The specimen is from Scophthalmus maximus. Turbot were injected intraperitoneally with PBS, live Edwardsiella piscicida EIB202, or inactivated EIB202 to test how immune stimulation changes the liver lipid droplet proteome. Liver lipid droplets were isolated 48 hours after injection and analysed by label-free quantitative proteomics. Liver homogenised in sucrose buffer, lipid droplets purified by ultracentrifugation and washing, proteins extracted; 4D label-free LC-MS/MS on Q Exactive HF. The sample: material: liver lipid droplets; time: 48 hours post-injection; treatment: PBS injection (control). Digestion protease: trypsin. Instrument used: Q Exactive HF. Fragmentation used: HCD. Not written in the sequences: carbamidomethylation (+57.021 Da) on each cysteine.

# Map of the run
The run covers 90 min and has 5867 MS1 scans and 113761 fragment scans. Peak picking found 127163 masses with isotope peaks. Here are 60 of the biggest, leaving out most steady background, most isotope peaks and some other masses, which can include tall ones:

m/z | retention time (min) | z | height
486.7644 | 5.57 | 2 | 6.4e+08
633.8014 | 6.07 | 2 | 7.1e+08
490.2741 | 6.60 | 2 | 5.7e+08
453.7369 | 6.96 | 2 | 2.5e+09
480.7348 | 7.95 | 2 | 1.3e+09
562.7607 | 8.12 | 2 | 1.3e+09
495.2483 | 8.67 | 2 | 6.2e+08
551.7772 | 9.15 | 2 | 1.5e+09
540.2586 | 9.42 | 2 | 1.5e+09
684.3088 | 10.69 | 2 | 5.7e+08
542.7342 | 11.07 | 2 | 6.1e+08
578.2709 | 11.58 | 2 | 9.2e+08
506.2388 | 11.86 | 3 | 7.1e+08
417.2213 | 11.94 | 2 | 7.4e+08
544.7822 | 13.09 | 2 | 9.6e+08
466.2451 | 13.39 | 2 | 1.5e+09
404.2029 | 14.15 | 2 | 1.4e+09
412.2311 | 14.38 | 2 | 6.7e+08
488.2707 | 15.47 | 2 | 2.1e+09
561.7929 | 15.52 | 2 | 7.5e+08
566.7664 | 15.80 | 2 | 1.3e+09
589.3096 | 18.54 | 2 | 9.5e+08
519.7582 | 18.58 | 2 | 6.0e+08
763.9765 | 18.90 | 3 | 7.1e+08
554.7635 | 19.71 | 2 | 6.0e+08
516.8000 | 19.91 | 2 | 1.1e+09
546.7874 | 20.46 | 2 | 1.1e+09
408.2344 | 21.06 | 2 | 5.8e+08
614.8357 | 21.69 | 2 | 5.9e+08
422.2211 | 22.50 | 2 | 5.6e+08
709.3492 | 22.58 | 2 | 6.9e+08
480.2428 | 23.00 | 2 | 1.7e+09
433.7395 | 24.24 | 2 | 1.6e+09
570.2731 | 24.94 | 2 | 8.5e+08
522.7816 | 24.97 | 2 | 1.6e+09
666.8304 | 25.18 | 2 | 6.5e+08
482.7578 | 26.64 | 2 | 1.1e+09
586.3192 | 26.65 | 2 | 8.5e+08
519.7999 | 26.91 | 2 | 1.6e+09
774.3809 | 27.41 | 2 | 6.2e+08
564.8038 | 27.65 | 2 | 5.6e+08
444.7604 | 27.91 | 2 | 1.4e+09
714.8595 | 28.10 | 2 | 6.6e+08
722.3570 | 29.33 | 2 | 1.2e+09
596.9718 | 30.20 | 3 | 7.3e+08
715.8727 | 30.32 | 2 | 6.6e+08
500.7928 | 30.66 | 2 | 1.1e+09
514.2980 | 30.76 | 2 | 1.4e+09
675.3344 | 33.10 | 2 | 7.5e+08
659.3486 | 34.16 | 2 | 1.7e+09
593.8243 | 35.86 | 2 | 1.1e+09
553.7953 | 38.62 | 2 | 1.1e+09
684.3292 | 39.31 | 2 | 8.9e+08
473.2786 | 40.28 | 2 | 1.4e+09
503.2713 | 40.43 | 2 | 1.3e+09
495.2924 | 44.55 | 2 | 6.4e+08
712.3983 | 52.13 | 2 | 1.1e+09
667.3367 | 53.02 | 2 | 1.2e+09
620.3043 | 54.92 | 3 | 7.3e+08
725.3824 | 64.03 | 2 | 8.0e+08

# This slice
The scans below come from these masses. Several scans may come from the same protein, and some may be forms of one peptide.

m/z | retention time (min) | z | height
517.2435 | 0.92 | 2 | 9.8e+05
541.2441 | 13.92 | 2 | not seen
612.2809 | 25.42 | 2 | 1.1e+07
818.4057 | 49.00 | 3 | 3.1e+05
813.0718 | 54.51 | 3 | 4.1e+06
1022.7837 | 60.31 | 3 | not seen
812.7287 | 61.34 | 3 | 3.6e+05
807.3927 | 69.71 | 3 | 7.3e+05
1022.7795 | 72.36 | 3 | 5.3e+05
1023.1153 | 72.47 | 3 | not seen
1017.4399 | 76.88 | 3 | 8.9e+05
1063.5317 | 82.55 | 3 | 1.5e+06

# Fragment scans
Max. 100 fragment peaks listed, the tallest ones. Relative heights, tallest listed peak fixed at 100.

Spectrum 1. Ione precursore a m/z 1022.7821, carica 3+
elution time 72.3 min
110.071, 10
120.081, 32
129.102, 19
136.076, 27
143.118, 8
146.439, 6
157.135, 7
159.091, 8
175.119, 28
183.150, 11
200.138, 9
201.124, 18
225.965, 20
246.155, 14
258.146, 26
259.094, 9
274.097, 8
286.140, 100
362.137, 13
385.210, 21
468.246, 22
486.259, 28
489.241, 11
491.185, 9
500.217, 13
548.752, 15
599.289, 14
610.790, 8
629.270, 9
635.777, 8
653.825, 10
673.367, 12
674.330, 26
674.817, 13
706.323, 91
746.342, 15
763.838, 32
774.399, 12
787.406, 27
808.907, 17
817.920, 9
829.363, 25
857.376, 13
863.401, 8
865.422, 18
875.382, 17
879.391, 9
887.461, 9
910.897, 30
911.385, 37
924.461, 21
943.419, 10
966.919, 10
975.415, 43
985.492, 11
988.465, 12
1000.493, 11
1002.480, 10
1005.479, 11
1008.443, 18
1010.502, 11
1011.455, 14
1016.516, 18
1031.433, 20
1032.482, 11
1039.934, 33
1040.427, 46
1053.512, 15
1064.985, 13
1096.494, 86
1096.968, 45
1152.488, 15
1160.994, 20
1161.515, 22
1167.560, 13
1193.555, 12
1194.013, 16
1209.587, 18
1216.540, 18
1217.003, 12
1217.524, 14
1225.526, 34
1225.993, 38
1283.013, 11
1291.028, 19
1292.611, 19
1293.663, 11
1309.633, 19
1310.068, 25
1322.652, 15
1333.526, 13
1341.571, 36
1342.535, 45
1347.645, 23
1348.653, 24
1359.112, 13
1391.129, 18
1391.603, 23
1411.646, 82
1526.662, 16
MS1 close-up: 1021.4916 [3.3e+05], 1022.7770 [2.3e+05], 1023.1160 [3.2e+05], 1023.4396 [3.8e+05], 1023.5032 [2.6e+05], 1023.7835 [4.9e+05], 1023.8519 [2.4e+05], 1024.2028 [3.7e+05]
ID: DGIVTMEELEEYMDPM[Oxidation]NEHNALNEAR
Assignment confidence: 0.90
Protein: 45 kDa calcium-binding protein (sdf4, A0A2U9C252)
Peak labels:
| m/z | ion |
|---|---|
| 175.119 | y1 |
| 246.155 | y2 |
| 489.241 | y4 |
| 673.367 | y6 |
| 787.406 | y7 |
| 924.461 | y8 |
| 1053.512 | y9 |
| 1167.560 | y10 |
| 1411.646 | y12 |
| 706.323 | y12^2 |
| 1526.662 | y13 |
| 763.838 | y13^2 |
| 829.363 | y14^2 |
| 910.897 | y15^2 |
| 975.415 | y16^2 |
| 1039.934 | y17^2 |
| 1096.494 | y18^2 |
| 1160.994 | y19^2 |
| 1225.526 | y20^2 |
| 1291.028 | y21^2 |
| 1341.571 | y22^2 |
| 286.140 | b3 |
| 385.210 | b4 |
| 486.259 | b5 |
| 746.342 | b7 |
| 875.382 | b8 |
| 988.465 | b9 |
| 1347.645 | y12-64 |
| 674.330 | y12-64^2 |
| 943.419 | y16-64^2 |
| 1031.433 | y17-17^2 |
| 1152.488 | y19-17^2 |
| 1217.003 | y20-17^2 |
| 468.246 | b5-18 |
| 599.289 | b6-18 |
| 857.376 | b8-18 |
| 1391.603 | b12-18 |
| 258.146 | a3 |
| 201.124 | int. VT |
| 259.094 | int. EE |
| 362.137 | int. TME |
| 491.185 | int. TMEE |
| 110.071 | Imm-H |
| 136.076 | Imm-Y |
| 1348.653 | y12-64+i |

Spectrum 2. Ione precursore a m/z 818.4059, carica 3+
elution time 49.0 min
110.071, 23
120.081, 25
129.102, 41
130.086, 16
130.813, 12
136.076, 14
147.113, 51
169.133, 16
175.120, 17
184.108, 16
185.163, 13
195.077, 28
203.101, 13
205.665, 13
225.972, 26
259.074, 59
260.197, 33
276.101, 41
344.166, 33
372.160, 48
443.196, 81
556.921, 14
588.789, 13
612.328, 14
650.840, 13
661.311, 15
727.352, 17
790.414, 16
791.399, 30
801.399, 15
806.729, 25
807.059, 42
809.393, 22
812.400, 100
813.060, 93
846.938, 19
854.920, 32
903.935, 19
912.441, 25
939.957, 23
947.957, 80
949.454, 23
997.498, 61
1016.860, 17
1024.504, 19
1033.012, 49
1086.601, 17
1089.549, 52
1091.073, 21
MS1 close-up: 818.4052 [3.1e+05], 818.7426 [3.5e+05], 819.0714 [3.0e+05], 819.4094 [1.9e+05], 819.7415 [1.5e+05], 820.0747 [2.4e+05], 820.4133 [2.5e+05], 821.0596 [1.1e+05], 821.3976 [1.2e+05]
ID: QM[Oxidation]IAVADENQNHNLELDEILK
Assignment confidence: 0.99
Protein: 45 kDa calcium-binding protein (sdf4, A0A2U9C252)
Peak labels:
| m/z | ion |
|---|---|
| 147.113 | y1 |
| 260.197 | y2 |
| 1086.601 | y9 |
| 612.328 | y10^2 |
| 790.414 | y13^2 |
| 854.920 | y14^2 |
| 912.441 | y15^2 |
| 947.957 | y16^2 |
| 997.498 | y17^2 |
| 1033.012 | y18^2 |
| 1089.549 | y19^2 |
| 276.101 | b2 |
| 129.102 | y1-18 |
| 130.086 | y1-17 |
| 903.935 | y15-17^2 |
| 1024.504 | y18-17^2 |
| 259.074 | b2-17 |
| 372.160 | b3-17 |
| 443.196 | b4-17 |
| 727.352 | b7-18 |
| 812.400 | parent-18^3 |
| 110.071 | Imm-H |

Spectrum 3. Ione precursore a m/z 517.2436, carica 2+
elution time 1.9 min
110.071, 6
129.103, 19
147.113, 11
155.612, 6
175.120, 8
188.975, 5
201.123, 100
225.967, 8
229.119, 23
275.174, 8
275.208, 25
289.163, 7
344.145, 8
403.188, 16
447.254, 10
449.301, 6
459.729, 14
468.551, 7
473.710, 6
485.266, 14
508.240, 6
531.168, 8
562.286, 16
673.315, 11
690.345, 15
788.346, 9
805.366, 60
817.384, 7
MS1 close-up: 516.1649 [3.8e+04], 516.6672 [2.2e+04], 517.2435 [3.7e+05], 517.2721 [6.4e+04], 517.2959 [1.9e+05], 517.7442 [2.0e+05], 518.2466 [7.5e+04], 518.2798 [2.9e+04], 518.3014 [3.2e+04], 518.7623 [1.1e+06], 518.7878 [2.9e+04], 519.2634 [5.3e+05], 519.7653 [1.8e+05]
ID: DLDQDGDKK
Assignment confidence: 0.99
Protein: 45 kDa calcium-binding protein (sdf4, A0A2U9C252)
Peak labels:
| m/z | ion |
|---|---|
| 147.113 | y1 |
| 275.208 | y2 |
| 447.254 | y4 |
| 562.286 | y5 |
| 690.345 | y6 |
| 805.366 | y7 |
| 403.188 | y7^2 |
| 459.729 | y8^2 |
| 229.119 | b2 |
| 344.145 | b3 |
| 129.103 | y1-18 |
| 673.315 | y6-17 |
| 788.346 | y7-17 |
| 201.123 | a2 |
| 508.240 | parent-18^2 |

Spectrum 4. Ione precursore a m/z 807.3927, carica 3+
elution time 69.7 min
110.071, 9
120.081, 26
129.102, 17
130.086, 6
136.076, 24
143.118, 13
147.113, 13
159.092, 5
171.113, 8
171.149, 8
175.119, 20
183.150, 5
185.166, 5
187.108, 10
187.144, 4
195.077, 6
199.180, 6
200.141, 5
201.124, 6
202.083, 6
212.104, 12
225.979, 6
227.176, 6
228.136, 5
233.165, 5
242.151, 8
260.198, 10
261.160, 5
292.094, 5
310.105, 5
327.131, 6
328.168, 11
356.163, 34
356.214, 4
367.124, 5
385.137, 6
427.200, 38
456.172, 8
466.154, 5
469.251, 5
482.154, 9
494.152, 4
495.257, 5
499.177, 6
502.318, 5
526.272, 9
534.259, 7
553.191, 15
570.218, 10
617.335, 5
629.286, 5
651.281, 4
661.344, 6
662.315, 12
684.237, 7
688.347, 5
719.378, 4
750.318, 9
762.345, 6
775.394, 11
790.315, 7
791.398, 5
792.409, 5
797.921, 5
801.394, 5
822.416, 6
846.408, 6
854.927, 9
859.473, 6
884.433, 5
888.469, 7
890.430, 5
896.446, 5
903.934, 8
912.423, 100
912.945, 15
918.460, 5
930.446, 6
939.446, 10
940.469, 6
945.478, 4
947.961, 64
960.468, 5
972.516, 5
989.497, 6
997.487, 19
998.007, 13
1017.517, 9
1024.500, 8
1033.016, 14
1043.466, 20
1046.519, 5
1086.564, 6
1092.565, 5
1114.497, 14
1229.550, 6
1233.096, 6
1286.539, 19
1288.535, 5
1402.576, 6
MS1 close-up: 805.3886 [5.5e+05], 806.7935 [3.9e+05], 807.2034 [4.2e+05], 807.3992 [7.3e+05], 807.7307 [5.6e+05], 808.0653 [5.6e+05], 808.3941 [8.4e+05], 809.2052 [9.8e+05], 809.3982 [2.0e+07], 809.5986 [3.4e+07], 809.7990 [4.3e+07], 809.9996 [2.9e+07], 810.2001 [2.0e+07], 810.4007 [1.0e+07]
Compared with scan 2, the neutral mass is about 33.04 Da lighter. Recurring here: scan 2's y1, y2, y14^2, y16^2, y17^2 and y18^2.
ID: [Gln->pyro-Glu]-QMIAVADENQNHNLELDEILK
Assignment confidence: 0.90
Protein: 45 kDa calcium-binding protein (sdf4, A0A2U9C252)
Peak labels:
| m/z | ion |
|---|---|
| 147.113 | y1 |
| 260.198 | y2 |
| 187.144 | y3^2 |
| 502.318 | y4 |
| 859.473 | y7 |
| 854.927 | y14^2 |
| 947.961 | y16^2 |
| 997.487 | y17^2 |
| 1033.016 | y18^2 |
| 356.163 | b3 |
| 427.200 | b4 |
| 526.272 | b5 |
| 129.102 | y1-18 |
| 130.086 | y1-17 |
| 846.408 | y14-17^2 |
| 903.934 | y15-17^2 |
| 939.446 | y16-17^2 |
| 1024.500 | y18-17^2 |
| 328.168 | a3 |
| 801.394 | parent-18^3 |
| 242.151 | int. AVA |
| 110.071 | Imm-H |
Looks chimeric with: NPDGDAMPWCFFR (2+, m/z 806.84): y1 175.119, b2 212.104, b3 327.131, b5 499.177, b6 570.218, y4 629.286, y6 912.423, y8 1114.497, y10 1286.539

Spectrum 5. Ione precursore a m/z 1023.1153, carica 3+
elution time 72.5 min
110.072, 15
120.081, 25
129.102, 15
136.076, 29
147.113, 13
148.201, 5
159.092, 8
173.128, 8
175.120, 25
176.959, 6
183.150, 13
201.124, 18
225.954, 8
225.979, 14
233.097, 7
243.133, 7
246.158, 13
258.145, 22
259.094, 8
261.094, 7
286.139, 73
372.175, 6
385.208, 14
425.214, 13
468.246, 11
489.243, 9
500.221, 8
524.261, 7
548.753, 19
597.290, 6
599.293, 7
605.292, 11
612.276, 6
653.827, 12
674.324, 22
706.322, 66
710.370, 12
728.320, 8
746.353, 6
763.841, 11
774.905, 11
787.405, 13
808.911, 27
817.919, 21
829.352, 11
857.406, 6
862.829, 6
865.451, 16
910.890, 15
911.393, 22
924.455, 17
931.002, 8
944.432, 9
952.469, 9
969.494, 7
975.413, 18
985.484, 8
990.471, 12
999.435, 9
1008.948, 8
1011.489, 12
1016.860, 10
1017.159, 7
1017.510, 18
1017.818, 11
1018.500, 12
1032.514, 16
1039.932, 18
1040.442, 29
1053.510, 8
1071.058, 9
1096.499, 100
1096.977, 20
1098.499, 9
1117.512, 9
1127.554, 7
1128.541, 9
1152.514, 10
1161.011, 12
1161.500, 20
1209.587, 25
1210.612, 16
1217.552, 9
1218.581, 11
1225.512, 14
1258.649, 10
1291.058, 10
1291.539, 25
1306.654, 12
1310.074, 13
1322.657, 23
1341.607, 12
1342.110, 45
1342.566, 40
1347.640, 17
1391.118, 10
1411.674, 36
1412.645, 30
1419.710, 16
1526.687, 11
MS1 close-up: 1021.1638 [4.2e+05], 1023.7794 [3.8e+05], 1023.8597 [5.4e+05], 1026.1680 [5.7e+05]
ID: DGIVTMEELEEYMDPM[Oxidation]NEHNALNEAR isolated at M+1
Assignment confidence: 0.98
Protein: 45 kDa calcium-binding protein (sdf4, A0A2U9C252)
Peak labels:
| m/z | ion |
|---|---|
| 175.120 | y1 |
| 246.158 | y2 |
| 489.243 | y4 |
| 787.405 | y7 |
| 924.455 | y8 |
| 1053.510 | y9 |
| 706.322 | y12^2 |
| 1526.687 | y13 |
| 763.841 | y13^2 |
| 829.352 | y14^2 |
| 910.890 | y15^2 |
| 975.413 | y16^2 |
| 1039.932 | y17^2 |
| 1161.011 | y19^2 |
| 1225.512 | y20^2 |
| 1291.058 | y21^2 |
| 1391.118 | y23^2 |
| 286.139 | b3 |
| 385.208 | b4 |
| 746.353 | b7 |
| 1117.512 | b10 |
| 1347.640 | y12-64 |
| 674.324 | y12-64^2 |
| 468.246 | b5-18 |
| 599.293 | b6-18 |
| 728.320 | b7-18 |
| 258.145 | a3 |
| 372.175 | int. EEL |
| 110.072 | Imm-H |
| 136.076 | Imm-Y |
| 911.393 | y15^2+i |
| 1040.442 | y17^2+i |

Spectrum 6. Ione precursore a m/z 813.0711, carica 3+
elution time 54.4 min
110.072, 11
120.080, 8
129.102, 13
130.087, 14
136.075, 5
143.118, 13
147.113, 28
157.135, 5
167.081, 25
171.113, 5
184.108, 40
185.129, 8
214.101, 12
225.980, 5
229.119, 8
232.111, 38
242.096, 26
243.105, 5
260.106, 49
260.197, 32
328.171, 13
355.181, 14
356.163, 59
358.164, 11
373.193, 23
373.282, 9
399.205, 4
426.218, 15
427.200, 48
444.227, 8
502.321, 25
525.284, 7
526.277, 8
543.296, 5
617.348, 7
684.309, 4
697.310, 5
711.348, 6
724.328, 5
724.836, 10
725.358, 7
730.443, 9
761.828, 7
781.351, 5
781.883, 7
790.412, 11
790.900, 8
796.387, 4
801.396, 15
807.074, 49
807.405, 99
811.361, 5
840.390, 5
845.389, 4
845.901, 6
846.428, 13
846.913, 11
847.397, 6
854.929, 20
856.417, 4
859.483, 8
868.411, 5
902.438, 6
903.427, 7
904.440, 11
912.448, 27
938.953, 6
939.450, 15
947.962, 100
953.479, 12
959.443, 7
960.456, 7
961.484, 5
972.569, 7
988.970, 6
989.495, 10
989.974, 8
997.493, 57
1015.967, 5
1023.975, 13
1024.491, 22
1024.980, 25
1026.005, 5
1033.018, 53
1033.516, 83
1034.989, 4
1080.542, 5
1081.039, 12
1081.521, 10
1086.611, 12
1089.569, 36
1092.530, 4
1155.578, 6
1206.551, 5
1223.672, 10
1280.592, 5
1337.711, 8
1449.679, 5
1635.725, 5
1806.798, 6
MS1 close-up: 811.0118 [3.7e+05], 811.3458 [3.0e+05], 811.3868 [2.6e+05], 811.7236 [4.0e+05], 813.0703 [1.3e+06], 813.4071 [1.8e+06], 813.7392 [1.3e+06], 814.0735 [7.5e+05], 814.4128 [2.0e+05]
Compared with scan 2, this peptide measures about 16.00 Da lighter. The peaks in common include that scan's y9, y13^2, y14^2, y15^2, y16^2, y17^2, y18^2 and y19^2.
ID: QMIAVADENQNHNLELDEILK
Assignment confidence: 0.99
Protein: 45 kDa calcium-binding protein (sdf4, A0A2U9C252)
Peak labels:
| m/z | ion |
|---|---|
| 147.113 | y1 |
| 260.197 | y2 |
| 373.282 | y3 |
| 502.321 | y4 |
| 617.348 | y5 |
| 730.443 | y6 |
| 859.483 | y7 |
| 972.569 | y8 |
| 1086.611 | y9 |
| 1223.672 | y10 |
| 1337.711 | y11 |
| 790.412 | y13^2 |
| 854.929 | y14^2 |
| 912.448 | y15^2 |
| 947.962 | y16^2 |
| 997.493 | y17^2 |
| 1033.018 | y18^2 |
| 1089.569 | y19^2 |
| 260.106 | b2 |
| 373.193 | b3 |
| 444.227 | b4 |
| 543.296 | b5 |
| 129.102 | y1-18 |
| 130.087 | y1-17 |
| 781.883 | y13-17^2 |
| 846.428 | y14-17^2 |
| 903.427 | y15-18^2 |
| 938.953 | y16-18^2 |
| 939.450 | y16-17^2 |
| 988.970 | y17-17^2 |
| 1024.491 | y18-17^2 |
| 1080.542 | y19-18^2 |
| 1081.039 | y19-17^2 |
| 242.096 | b2-18 |
| 355.181 | b3-18 |
| 356.163 | b3-17 |
| 426.218 | b4-18 |
| 427.200 | b4-17 |
| 525.284 | b5-18 |
| 526.277 | b5-17 |
| 711.348 | b7-18 |
| 840.390 | b8-18 |
| 724.328 | b13-18^2 |
| 781.351 | b14-17^2 |
| 845.389 | b15-18^2 |
| 902.438 | b16-17^2 |
| 959.443 | b17-18^2 |
| 1023.975 | b18-18^2 |
| 232.111 | a2 |
| 807.074 | parent-18^3 |
| 807.405 | parent-17^3 |
| 143.118 | int. AV-28 |
| 157.135 | int. IA-28 |
| 171.113 | int. AV |
| 185.129 | int. IA |
| 229.119 | int. LD |
| 358.164 | int. ELD |
| 110.072 | Imm-H |
| 1033.516 | y18^2+i |

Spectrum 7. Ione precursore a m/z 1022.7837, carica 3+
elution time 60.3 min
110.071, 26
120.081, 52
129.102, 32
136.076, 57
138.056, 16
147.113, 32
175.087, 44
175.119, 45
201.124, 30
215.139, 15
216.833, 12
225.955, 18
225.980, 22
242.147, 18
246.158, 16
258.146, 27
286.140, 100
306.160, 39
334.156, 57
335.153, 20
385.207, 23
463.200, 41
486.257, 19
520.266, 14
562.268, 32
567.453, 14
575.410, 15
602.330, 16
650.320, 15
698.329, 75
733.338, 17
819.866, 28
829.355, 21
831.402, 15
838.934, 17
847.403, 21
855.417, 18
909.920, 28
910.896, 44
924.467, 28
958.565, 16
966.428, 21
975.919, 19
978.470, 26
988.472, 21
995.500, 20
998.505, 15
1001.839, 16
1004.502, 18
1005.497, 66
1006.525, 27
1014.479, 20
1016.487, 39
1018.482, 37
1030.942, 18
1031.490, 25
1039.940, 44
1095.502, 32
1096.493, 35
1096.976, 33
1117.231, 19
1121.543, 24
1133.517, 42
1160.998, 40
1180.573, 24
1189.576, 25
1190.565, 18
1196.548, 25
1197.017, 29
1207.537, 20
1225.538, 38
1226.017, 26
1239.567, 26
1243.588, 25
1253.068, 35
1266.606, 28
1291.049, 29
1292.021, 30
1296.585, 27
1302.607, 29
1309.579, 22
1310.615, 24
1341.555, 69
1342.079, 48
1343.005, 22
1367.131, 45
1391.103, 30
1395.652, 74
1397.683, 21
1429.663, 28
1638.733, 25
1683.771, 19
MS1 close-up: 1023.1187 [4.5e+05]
The same precursor as scan 1, but 12 min earlier. A modification may sit on another residue here, which would move the fragments between the two sites. Shared peaks include that scan's y14^2, y15^2, y17^2, y18^2, y19^2, y20^2, y21^2 and y22^2.
ID: DGIVTMEELEEYM[Oxidation]DPMNEHNALNEAR
Assignment confidence: 0.90
Protein: 45 kDa calcium-binding protein (sdf4, A0A2U9C252)
Peak labels:
| m/z | ion |
|---|---|
| 175.119 | y1 |
| 246.158 | y2 |
| 602.330 | y5 |
| 924.467 | y8 |
| 1395.652 | y12 |
| 698.329 | y12^2 |
| 829.355 | y14^2 |
| 910.896 | y15^2 |
| 1039.940 | y17^2 |
| 1096.493 | y18^2 |
| 1160.998 | y19^2 |
| 1225.538 | y20^2 |
| 1291.049 | y21^2 |
| 1341.555 | y22^2 |
| 1391.103 | y23^2 |
| 286.140 | b3 |
| 385.207 | b4 |
| 486.257 | b5 |
| 988.472 | b9 |
| 966.428 | y16-18^2 |
| 1030.942 | y17-18^2 |
| 258.146 | a3 |
| 110.071 | Imm-H |
| 136.076 | Imm-Y |

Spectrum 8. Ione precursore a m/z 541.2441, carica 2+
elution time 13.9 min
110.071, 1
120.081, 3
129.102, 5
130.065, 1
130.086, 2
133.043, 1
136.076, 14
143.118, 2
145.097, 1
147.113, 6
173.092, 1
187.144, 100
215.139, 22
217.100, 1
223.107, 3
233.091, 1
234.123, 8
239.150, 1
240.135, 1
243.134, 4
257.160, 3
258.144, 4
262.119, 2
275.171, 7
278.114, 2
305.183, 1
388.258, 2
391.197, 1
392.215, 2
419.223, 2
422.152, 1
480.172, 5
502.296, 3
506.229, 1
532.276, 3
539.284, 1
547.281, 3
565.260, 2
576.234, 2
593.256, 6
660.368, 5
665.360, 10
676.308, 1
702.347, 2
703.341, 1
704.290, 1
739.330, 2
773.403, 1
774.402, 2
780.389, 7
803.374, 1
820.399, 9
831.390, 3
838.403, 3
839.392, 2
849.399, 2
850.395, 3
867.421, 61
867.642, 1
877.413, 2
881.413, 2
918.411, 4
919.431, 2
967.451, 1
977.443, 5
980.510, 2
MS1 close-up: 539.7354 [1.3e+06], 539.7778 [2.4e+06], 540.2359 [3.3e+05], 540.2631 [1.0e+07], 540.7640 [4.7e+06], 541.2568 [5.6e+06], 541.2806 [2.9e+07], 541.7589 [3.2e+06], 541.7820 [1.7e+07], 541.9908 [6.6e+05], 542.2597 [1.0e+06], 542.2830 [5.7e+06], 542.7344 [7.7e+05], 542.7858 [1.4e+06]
ID: YSEYFTGSK
Assignment confidence: 0.90
Protein: 45 kDa calcium-binding protein (sdf4, A0A2U9C252)
Peak labels:
| m/z | ion |
|---|---|
| 147.113 | y1 |
| 392.215 | y4 |
| 539.284 | y5 |
| 702.347 | y6 |
| 831.390 | y7 |
| 918.411 | y8 |
| 129.102 | y1-18 |
| 130.086 | y1-17 |
| 233.091 | b2-18 |
| 223.107 | a2 |
| 120.081 | Imm-F |
| 136.076 | Imm-Y |
Looks chimeric with: NFCLQNASK (2+, m/z 541.26): b2 262.119, y3 305.183, y4 419.223, b3 422.152, y5 547.281, y6 660.368, y7 820.399

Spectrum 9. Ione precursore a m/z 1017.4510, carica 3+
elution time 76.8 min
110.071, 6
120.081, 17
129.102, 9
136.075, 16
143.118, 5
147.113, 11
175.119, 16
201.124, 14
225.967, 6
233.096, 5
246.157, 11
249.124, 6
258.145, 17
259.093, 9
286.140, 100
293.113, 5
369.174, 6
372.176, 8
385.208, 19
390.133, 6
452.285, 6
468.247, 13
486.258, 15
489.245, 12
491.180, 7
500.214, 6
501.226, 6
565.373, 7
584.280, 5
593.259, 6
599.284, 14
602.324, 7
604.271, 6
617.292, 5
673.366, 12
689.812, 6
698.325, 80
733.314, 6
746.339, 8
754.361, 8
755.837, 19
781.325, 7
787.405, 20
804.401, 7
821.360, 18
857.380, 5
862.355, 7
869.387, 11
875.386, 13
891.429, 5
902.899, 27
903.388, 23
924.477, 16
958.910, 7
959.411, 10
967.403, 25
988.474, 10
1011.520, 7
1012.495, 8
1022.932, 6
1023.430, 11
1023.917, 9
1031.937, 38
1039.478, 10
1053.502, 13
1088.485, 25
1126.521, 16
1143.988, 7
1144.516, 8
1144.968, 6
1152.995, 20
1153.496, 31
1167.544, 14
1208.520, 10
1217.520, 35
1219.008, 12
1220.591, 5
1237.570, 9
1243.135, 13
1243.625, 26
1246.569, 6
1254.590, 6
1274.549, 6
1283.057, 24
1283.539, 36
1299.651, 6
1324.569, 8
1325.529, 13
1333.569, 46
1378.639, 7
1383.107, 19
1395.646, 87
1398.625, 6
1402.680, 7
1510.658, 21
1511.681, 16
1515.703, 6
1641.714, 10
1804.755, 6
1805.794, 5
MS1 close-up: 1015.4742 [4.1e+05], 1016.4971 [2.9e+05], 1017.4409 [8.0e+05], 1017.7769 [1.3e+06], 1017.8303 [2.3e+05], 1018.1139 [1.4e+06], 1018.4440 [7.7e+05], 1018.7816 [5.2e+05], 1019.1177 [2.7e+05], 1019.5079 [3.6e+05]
Compared with scan 1, this peptide measures about 15.99 Da lighter. Shared peaks include that scan's y1, y2, y4, y6, y7, y8, y9 and y10. Shifted by that mass, divided by the ion's charge: scan 1's y12 to 1395.646, y12^2 to 698.325, y13 to 1510.658, y13^2 to 755.837, y14^2 to 821.360.
ID: DGIVTMEELEEYMDPMNEHNALNEAR
Assignment confidence: 0.90
Protein: 45 kDa calcium-binding protein (sdf4, A0A2U9C252)
Peak labels:
| m/z | ion |
|---|---|
| 175.119 | y1 |
| 246.157 | y2 |
| 489.245 | y4 |
| 602.324 | y5 |
| 673.366 | y6 |
| 787.405 | y7 |
| 924.477 | y8 |
| 1053.502 | y9 |
| 1167.544 | y10 |
| 584.280 | y10^2 |
| 1395.646 | y12 |
| 698.325 | y12^2 |
| 1510.658 | y13 |
| 755.837 | y13^2 |
| 1641.714 | y14 |
| 821.360 | y14^2 |
| 1804.755 | y15 |
| 902.899 | y15^2 |
| 967.403 | y16^2 |
| 1031.937 | y17^2 |
| 1088.485 | y18^2 |
| 1152.995 | y19^2 |
| 1217.520 | y20^2 |
| 1283.057 | y21^2 |
| 1333.569 | y22^2 |
| 1383.107 | y23^2 |
| 286.140 | b3 |
| 385.208 | b4 |
| 486.258 | b5 |
| 617.292 | b6 |
| 746.339 | b7 |
| 875.386 | b8 |
| 988.474 | b9 |
| 1246.569 | b11 |
| 1378.639 | y12-17 |
| 689.812 | y12-17^2 |
| 958.910 | y16-17^2 |
| 1022.932 | y17-18^2 |
| 1023.430 | y17-17^2 |
| 1143.988 | y19-18^2 |
| 1208.520 | y20-18^2 |
| 1274.549 | y21-17^2 |
| 1324.569 | y22-18^2 |
| 468.247 | b5-18 |
| 599.284 | b6-18 |
| 857.380 | b8-18 |
| 258.145 | a3 |
| 201.124 | int. VT |
| 233.096 | int. TM |
| 259.093 | int. EE |
| 293.113 | int. EY |
| 372.176 | int. EEL |
| 390.133 | int. MEE |
| 491.180 | int. TMEE |
| 110.071 | Imm-H |
| 136.075 | Imm-Y |
| 959.411 | y16-17^2+i |
| 1153.496 | y19^2+i |

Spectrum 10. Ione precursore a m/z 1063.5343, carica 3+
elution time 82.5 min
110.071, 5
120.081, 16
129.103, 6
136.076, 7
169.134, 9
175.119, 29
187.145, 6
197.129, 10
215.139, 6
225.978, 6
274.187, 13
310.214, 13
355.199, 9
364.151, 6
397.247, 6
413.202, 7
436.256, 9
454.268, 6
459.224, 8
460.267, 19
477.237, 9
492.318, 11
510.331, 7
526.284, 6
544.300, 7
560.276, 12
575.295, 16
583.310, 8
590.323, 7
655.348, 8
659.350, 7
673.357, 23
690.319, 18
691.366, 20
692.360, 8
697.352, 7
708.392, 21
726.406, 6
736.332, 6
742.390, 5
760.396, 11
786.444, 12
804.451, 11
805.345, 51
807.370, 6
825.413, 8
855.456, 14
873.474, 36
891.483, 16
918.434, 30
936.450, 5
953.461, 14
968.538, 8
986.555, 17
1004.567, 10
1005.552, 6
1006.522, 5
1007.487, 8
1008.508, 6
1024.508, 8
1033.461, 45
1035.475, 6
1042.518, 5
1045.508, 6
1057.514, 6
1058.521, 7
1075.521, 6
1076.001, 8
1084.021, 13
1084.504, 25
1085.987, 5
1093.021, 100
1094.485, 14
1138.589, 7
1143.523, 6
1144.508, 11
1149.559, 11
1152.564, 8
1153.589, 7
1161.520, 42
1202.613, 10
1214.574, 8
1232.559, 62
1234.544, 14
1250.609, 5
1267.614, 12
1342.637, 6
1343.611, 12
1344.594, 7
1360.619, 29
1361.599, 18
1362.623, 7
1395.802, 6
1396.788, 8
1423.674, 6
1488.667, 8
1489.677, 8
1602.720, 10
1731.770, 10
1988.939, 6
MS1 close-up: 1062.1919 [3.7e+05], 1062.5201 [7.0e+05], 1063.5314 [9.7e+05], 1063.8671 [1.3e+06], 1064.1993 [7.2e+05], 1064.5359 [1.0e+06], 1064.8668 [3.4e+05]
ID: LTLSEFISLPVGTVENQQAQDIDDDWVR
Assignment confidence: 0.99
Protein: 45 kDa calcium-binding protein (sdf4, A0A2U9C252)
Peak labels:
| m/z | ion |
|---|---|
| 175.119 | y1 |
| 274.187 | y2 |
| 460.267 | y3 |
| 575.295 | y4 |
| 690.319 | y5 |
| 805.345 | y6 |
| 918.434 | y7 |
| 1033.461 | y8 |
| 1161.520 | y9 |
| 1232.559 | y10 |
| 1360.619 | y11 |
| 1488.667 | y12 |
| 1602.720 | y13 |
| 1731.770 | y14 |
| 1093.021 | y19^2 |
| 1149.559 | y20^2 |
| 215.139 | b2 |
| 544.300 | b5 |
| 691.366 | b6 |
| 804.451 | b7 |
| 891.483 | b8 |
| 1004.567 | b9 |
| 1143.523 | y9-18 |
| 736.332 | y12-17^2 |
| 1035.475 | y18-18^2 |
| 1084.021 | y19-18^2 |
| 1084.504 | y19-17^2 |
| 197.129 | b2-18 |
| 310.214 | b3-18 |
| 397.247 | b4-18 |
| 526.284 | b5-18 |
| 673.357 | b6-18 |
| 786.444 | b7-18 |
| 873.474 | b8-18 |
| 986.555 | b9-18 |
| 187.145 | a2 |
| 355.199 | int. PVGT |
| 364.151 | int. SEF |
| 454.268 | int. PVGTV |
| 477.237 | int. LSEF |
| 583.310 | int. PVGTVE |
| 120.081 | Imm-F |
| 1489.677 | y12+i |

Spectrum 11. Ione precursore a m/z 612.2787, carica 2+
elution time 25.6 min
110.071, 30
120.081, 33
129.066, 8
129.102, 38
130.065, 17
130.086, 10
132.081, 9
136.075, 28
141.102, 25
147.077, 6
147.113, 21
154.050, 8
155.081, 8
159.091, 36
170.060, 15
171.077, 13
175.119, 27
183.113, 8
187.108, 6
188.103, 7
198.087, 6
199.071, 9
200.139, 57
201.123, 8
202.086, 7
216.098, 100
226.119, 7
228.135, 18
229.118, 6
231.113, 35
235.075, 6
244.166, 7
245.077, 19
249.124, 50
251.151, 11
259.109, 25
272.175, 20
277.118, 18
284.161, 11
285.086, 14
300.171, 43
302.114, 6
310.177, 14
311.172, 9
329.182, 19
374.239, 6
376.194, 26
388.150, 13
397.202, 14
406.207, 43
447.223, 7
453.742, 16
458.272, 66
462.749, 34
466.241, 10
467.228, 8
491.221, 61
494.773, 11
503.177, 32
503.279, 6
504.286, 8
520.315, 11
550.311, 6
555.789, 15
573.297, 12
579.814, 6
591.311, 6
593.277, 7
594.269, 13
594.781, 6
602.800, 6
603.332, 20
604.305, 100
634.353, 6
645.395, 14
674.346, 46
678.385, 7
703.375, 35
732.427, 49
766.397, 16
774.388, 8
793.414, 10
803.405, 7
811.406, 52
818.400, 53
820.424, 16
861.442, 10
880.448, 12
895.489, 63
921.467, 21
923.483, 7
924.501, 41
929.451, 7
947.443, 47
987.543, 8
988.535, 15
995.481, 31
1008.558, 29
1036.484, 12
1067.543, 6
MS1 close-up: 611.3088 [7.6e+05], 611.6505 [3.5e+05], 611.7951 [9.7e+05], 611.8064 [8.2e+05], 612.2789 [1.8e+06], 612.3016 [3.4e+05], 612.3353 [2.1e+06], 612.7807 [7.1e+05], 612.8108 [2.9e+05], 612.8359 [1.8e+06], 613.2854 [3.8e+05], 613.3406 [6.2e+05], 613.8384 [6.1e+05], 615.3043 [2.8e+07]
ID: EFEDVIDSNR
Assignment confidence: 0.99
Protein: 45 kDa calcium-binding protein (sdf4, A0A2U9C252)
Peak labels:
| m/z | ion |
|---|---|
| 175.119 | y1 |
| 376.194 | y3 |
| 491.221 | y4 |
| 604.305 | y5 |
| 703.375 | y6 |
| 818.400 | y7 |
| 947.443 | y8 |
| 277.118 | b2 |
| 259.109 | b2-18 |
| 388.150 | b3-18 |
| 503.177 | b4-18 |
| 249.124 | a2 |
| 120.081 | Imm-F |
Looks chimeric with: WDTGENPIYK (2+, m/z 611.79): y1 147.113, b2 302.114, y2 310.177, y4 520.315, y5 634.353, y7 820.424, y8 921.467

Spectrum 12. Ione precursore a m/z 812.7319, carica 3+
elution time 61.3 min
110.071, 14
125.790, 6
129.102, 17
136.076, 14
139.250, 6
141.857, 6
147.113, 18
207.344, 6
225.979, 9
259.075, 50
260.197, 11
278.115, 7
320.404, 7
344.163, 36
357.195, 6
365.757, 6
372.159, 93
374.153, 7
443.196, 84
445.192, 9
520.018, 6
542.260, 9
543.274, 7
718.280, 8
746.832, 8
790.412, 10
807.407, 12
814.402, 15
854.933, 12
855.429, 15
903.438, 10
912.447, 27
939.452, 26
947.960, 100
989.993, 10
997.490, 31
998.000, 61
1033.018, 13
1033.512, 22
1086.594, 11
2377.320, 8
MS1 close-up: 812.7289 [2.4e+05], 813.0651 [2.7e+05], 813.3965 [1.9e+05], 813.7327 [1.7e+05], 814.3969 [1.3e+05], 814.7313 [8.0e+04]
Compared with scan 4, this peptide measures about 16.02 Da heavier. Shared peaks include that scan's y1, y2, y14^2, y16^2, y17^2 and y18^2.
ID: [Gln->pyro-Glu]-QM[Oxidation]IAVADENQNHNLELDEILK
Assignment confidence: 0.99
Protein: 45 kDa calcium-binding protein (sdf4, A0A2U9C252)
Peak labels:
| m/z | ion |
|---|---|
| 147.113 | y1 |
| 260.197 | y2 |
| 1086.594 | y9 |
| 790.412 | y13^2 |
| 854.933 | y14^2 |
| 912.447 | y15^2 |
| 947.960 | y16^2 |
| 997.490 | y17^2 |
| 1033.018 | y18^2 |
| 259.075 | b2 |
| 372.159 | b3 |
| 443.196 | b4 |
| 542.260 | b5 |
| 129.102 | y1-18 |
| 903.438 | y15-18^2 |
| 939.452 | y16-17^2 |
| 344.163 | a3 |
| 110.071 | Imm-H |
| 855.429 | y14^2+i |
| 998.000 | y17^2+i |
| 1033.512 | y18^2+i |

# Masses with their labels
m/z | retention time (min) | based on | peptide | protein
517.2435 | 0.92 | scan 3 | DLDQDGDKK | sdf4
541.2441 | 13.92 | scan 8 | YSEYFTGSK | sdf4
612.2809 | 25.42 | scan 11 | EFEDVIDSNR | sdf4
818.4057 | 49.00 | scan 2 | QM[Oxidation]IAVADENQNHNLELDEILK | sdf4
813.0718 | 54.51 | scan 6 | QMIAVADENQNHNLELDEILK | sdf4
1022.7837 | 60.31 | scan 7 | DGIVTMEELEEYM[Oxidation]DPMNEHNALNEAR | sdf4
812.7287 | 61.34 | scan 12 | [Gln->pyro-Glu]-QM[Oxidation]IAVADENQNHNLELDEILK | sdf4
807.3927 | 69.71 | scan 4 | [Gln->pyro-Glu]-QMIAVADENQNHNLELDEILK | sdf4
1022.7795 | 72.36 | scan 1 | DGIVTMEELEEYMDPM[Oxidation]NEHNALNEAR | sdf4
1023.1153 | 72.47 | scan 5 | DGIVTMEELEEYMDPM[Oxidation]NEHNALNEAR isolated at M+1 | sdf4
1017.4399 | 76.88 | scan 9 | DGIVTMEELEEYMDPMNEHNALNEAR | sdf4
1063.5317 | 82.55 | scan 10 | LTLSEFISLPVGTVENQQAQDIDDDWVR | sdf4

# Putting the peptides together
- Scans 1, 2, 3, 4, 5, 6, 7, 8, 9, 10, 11 and 12: 6 peptides of 45 kDa calcium-binding protein (sdf4, A0A2U9C252). These scans cover residues 239-275 and 280-345 of its 357 residues.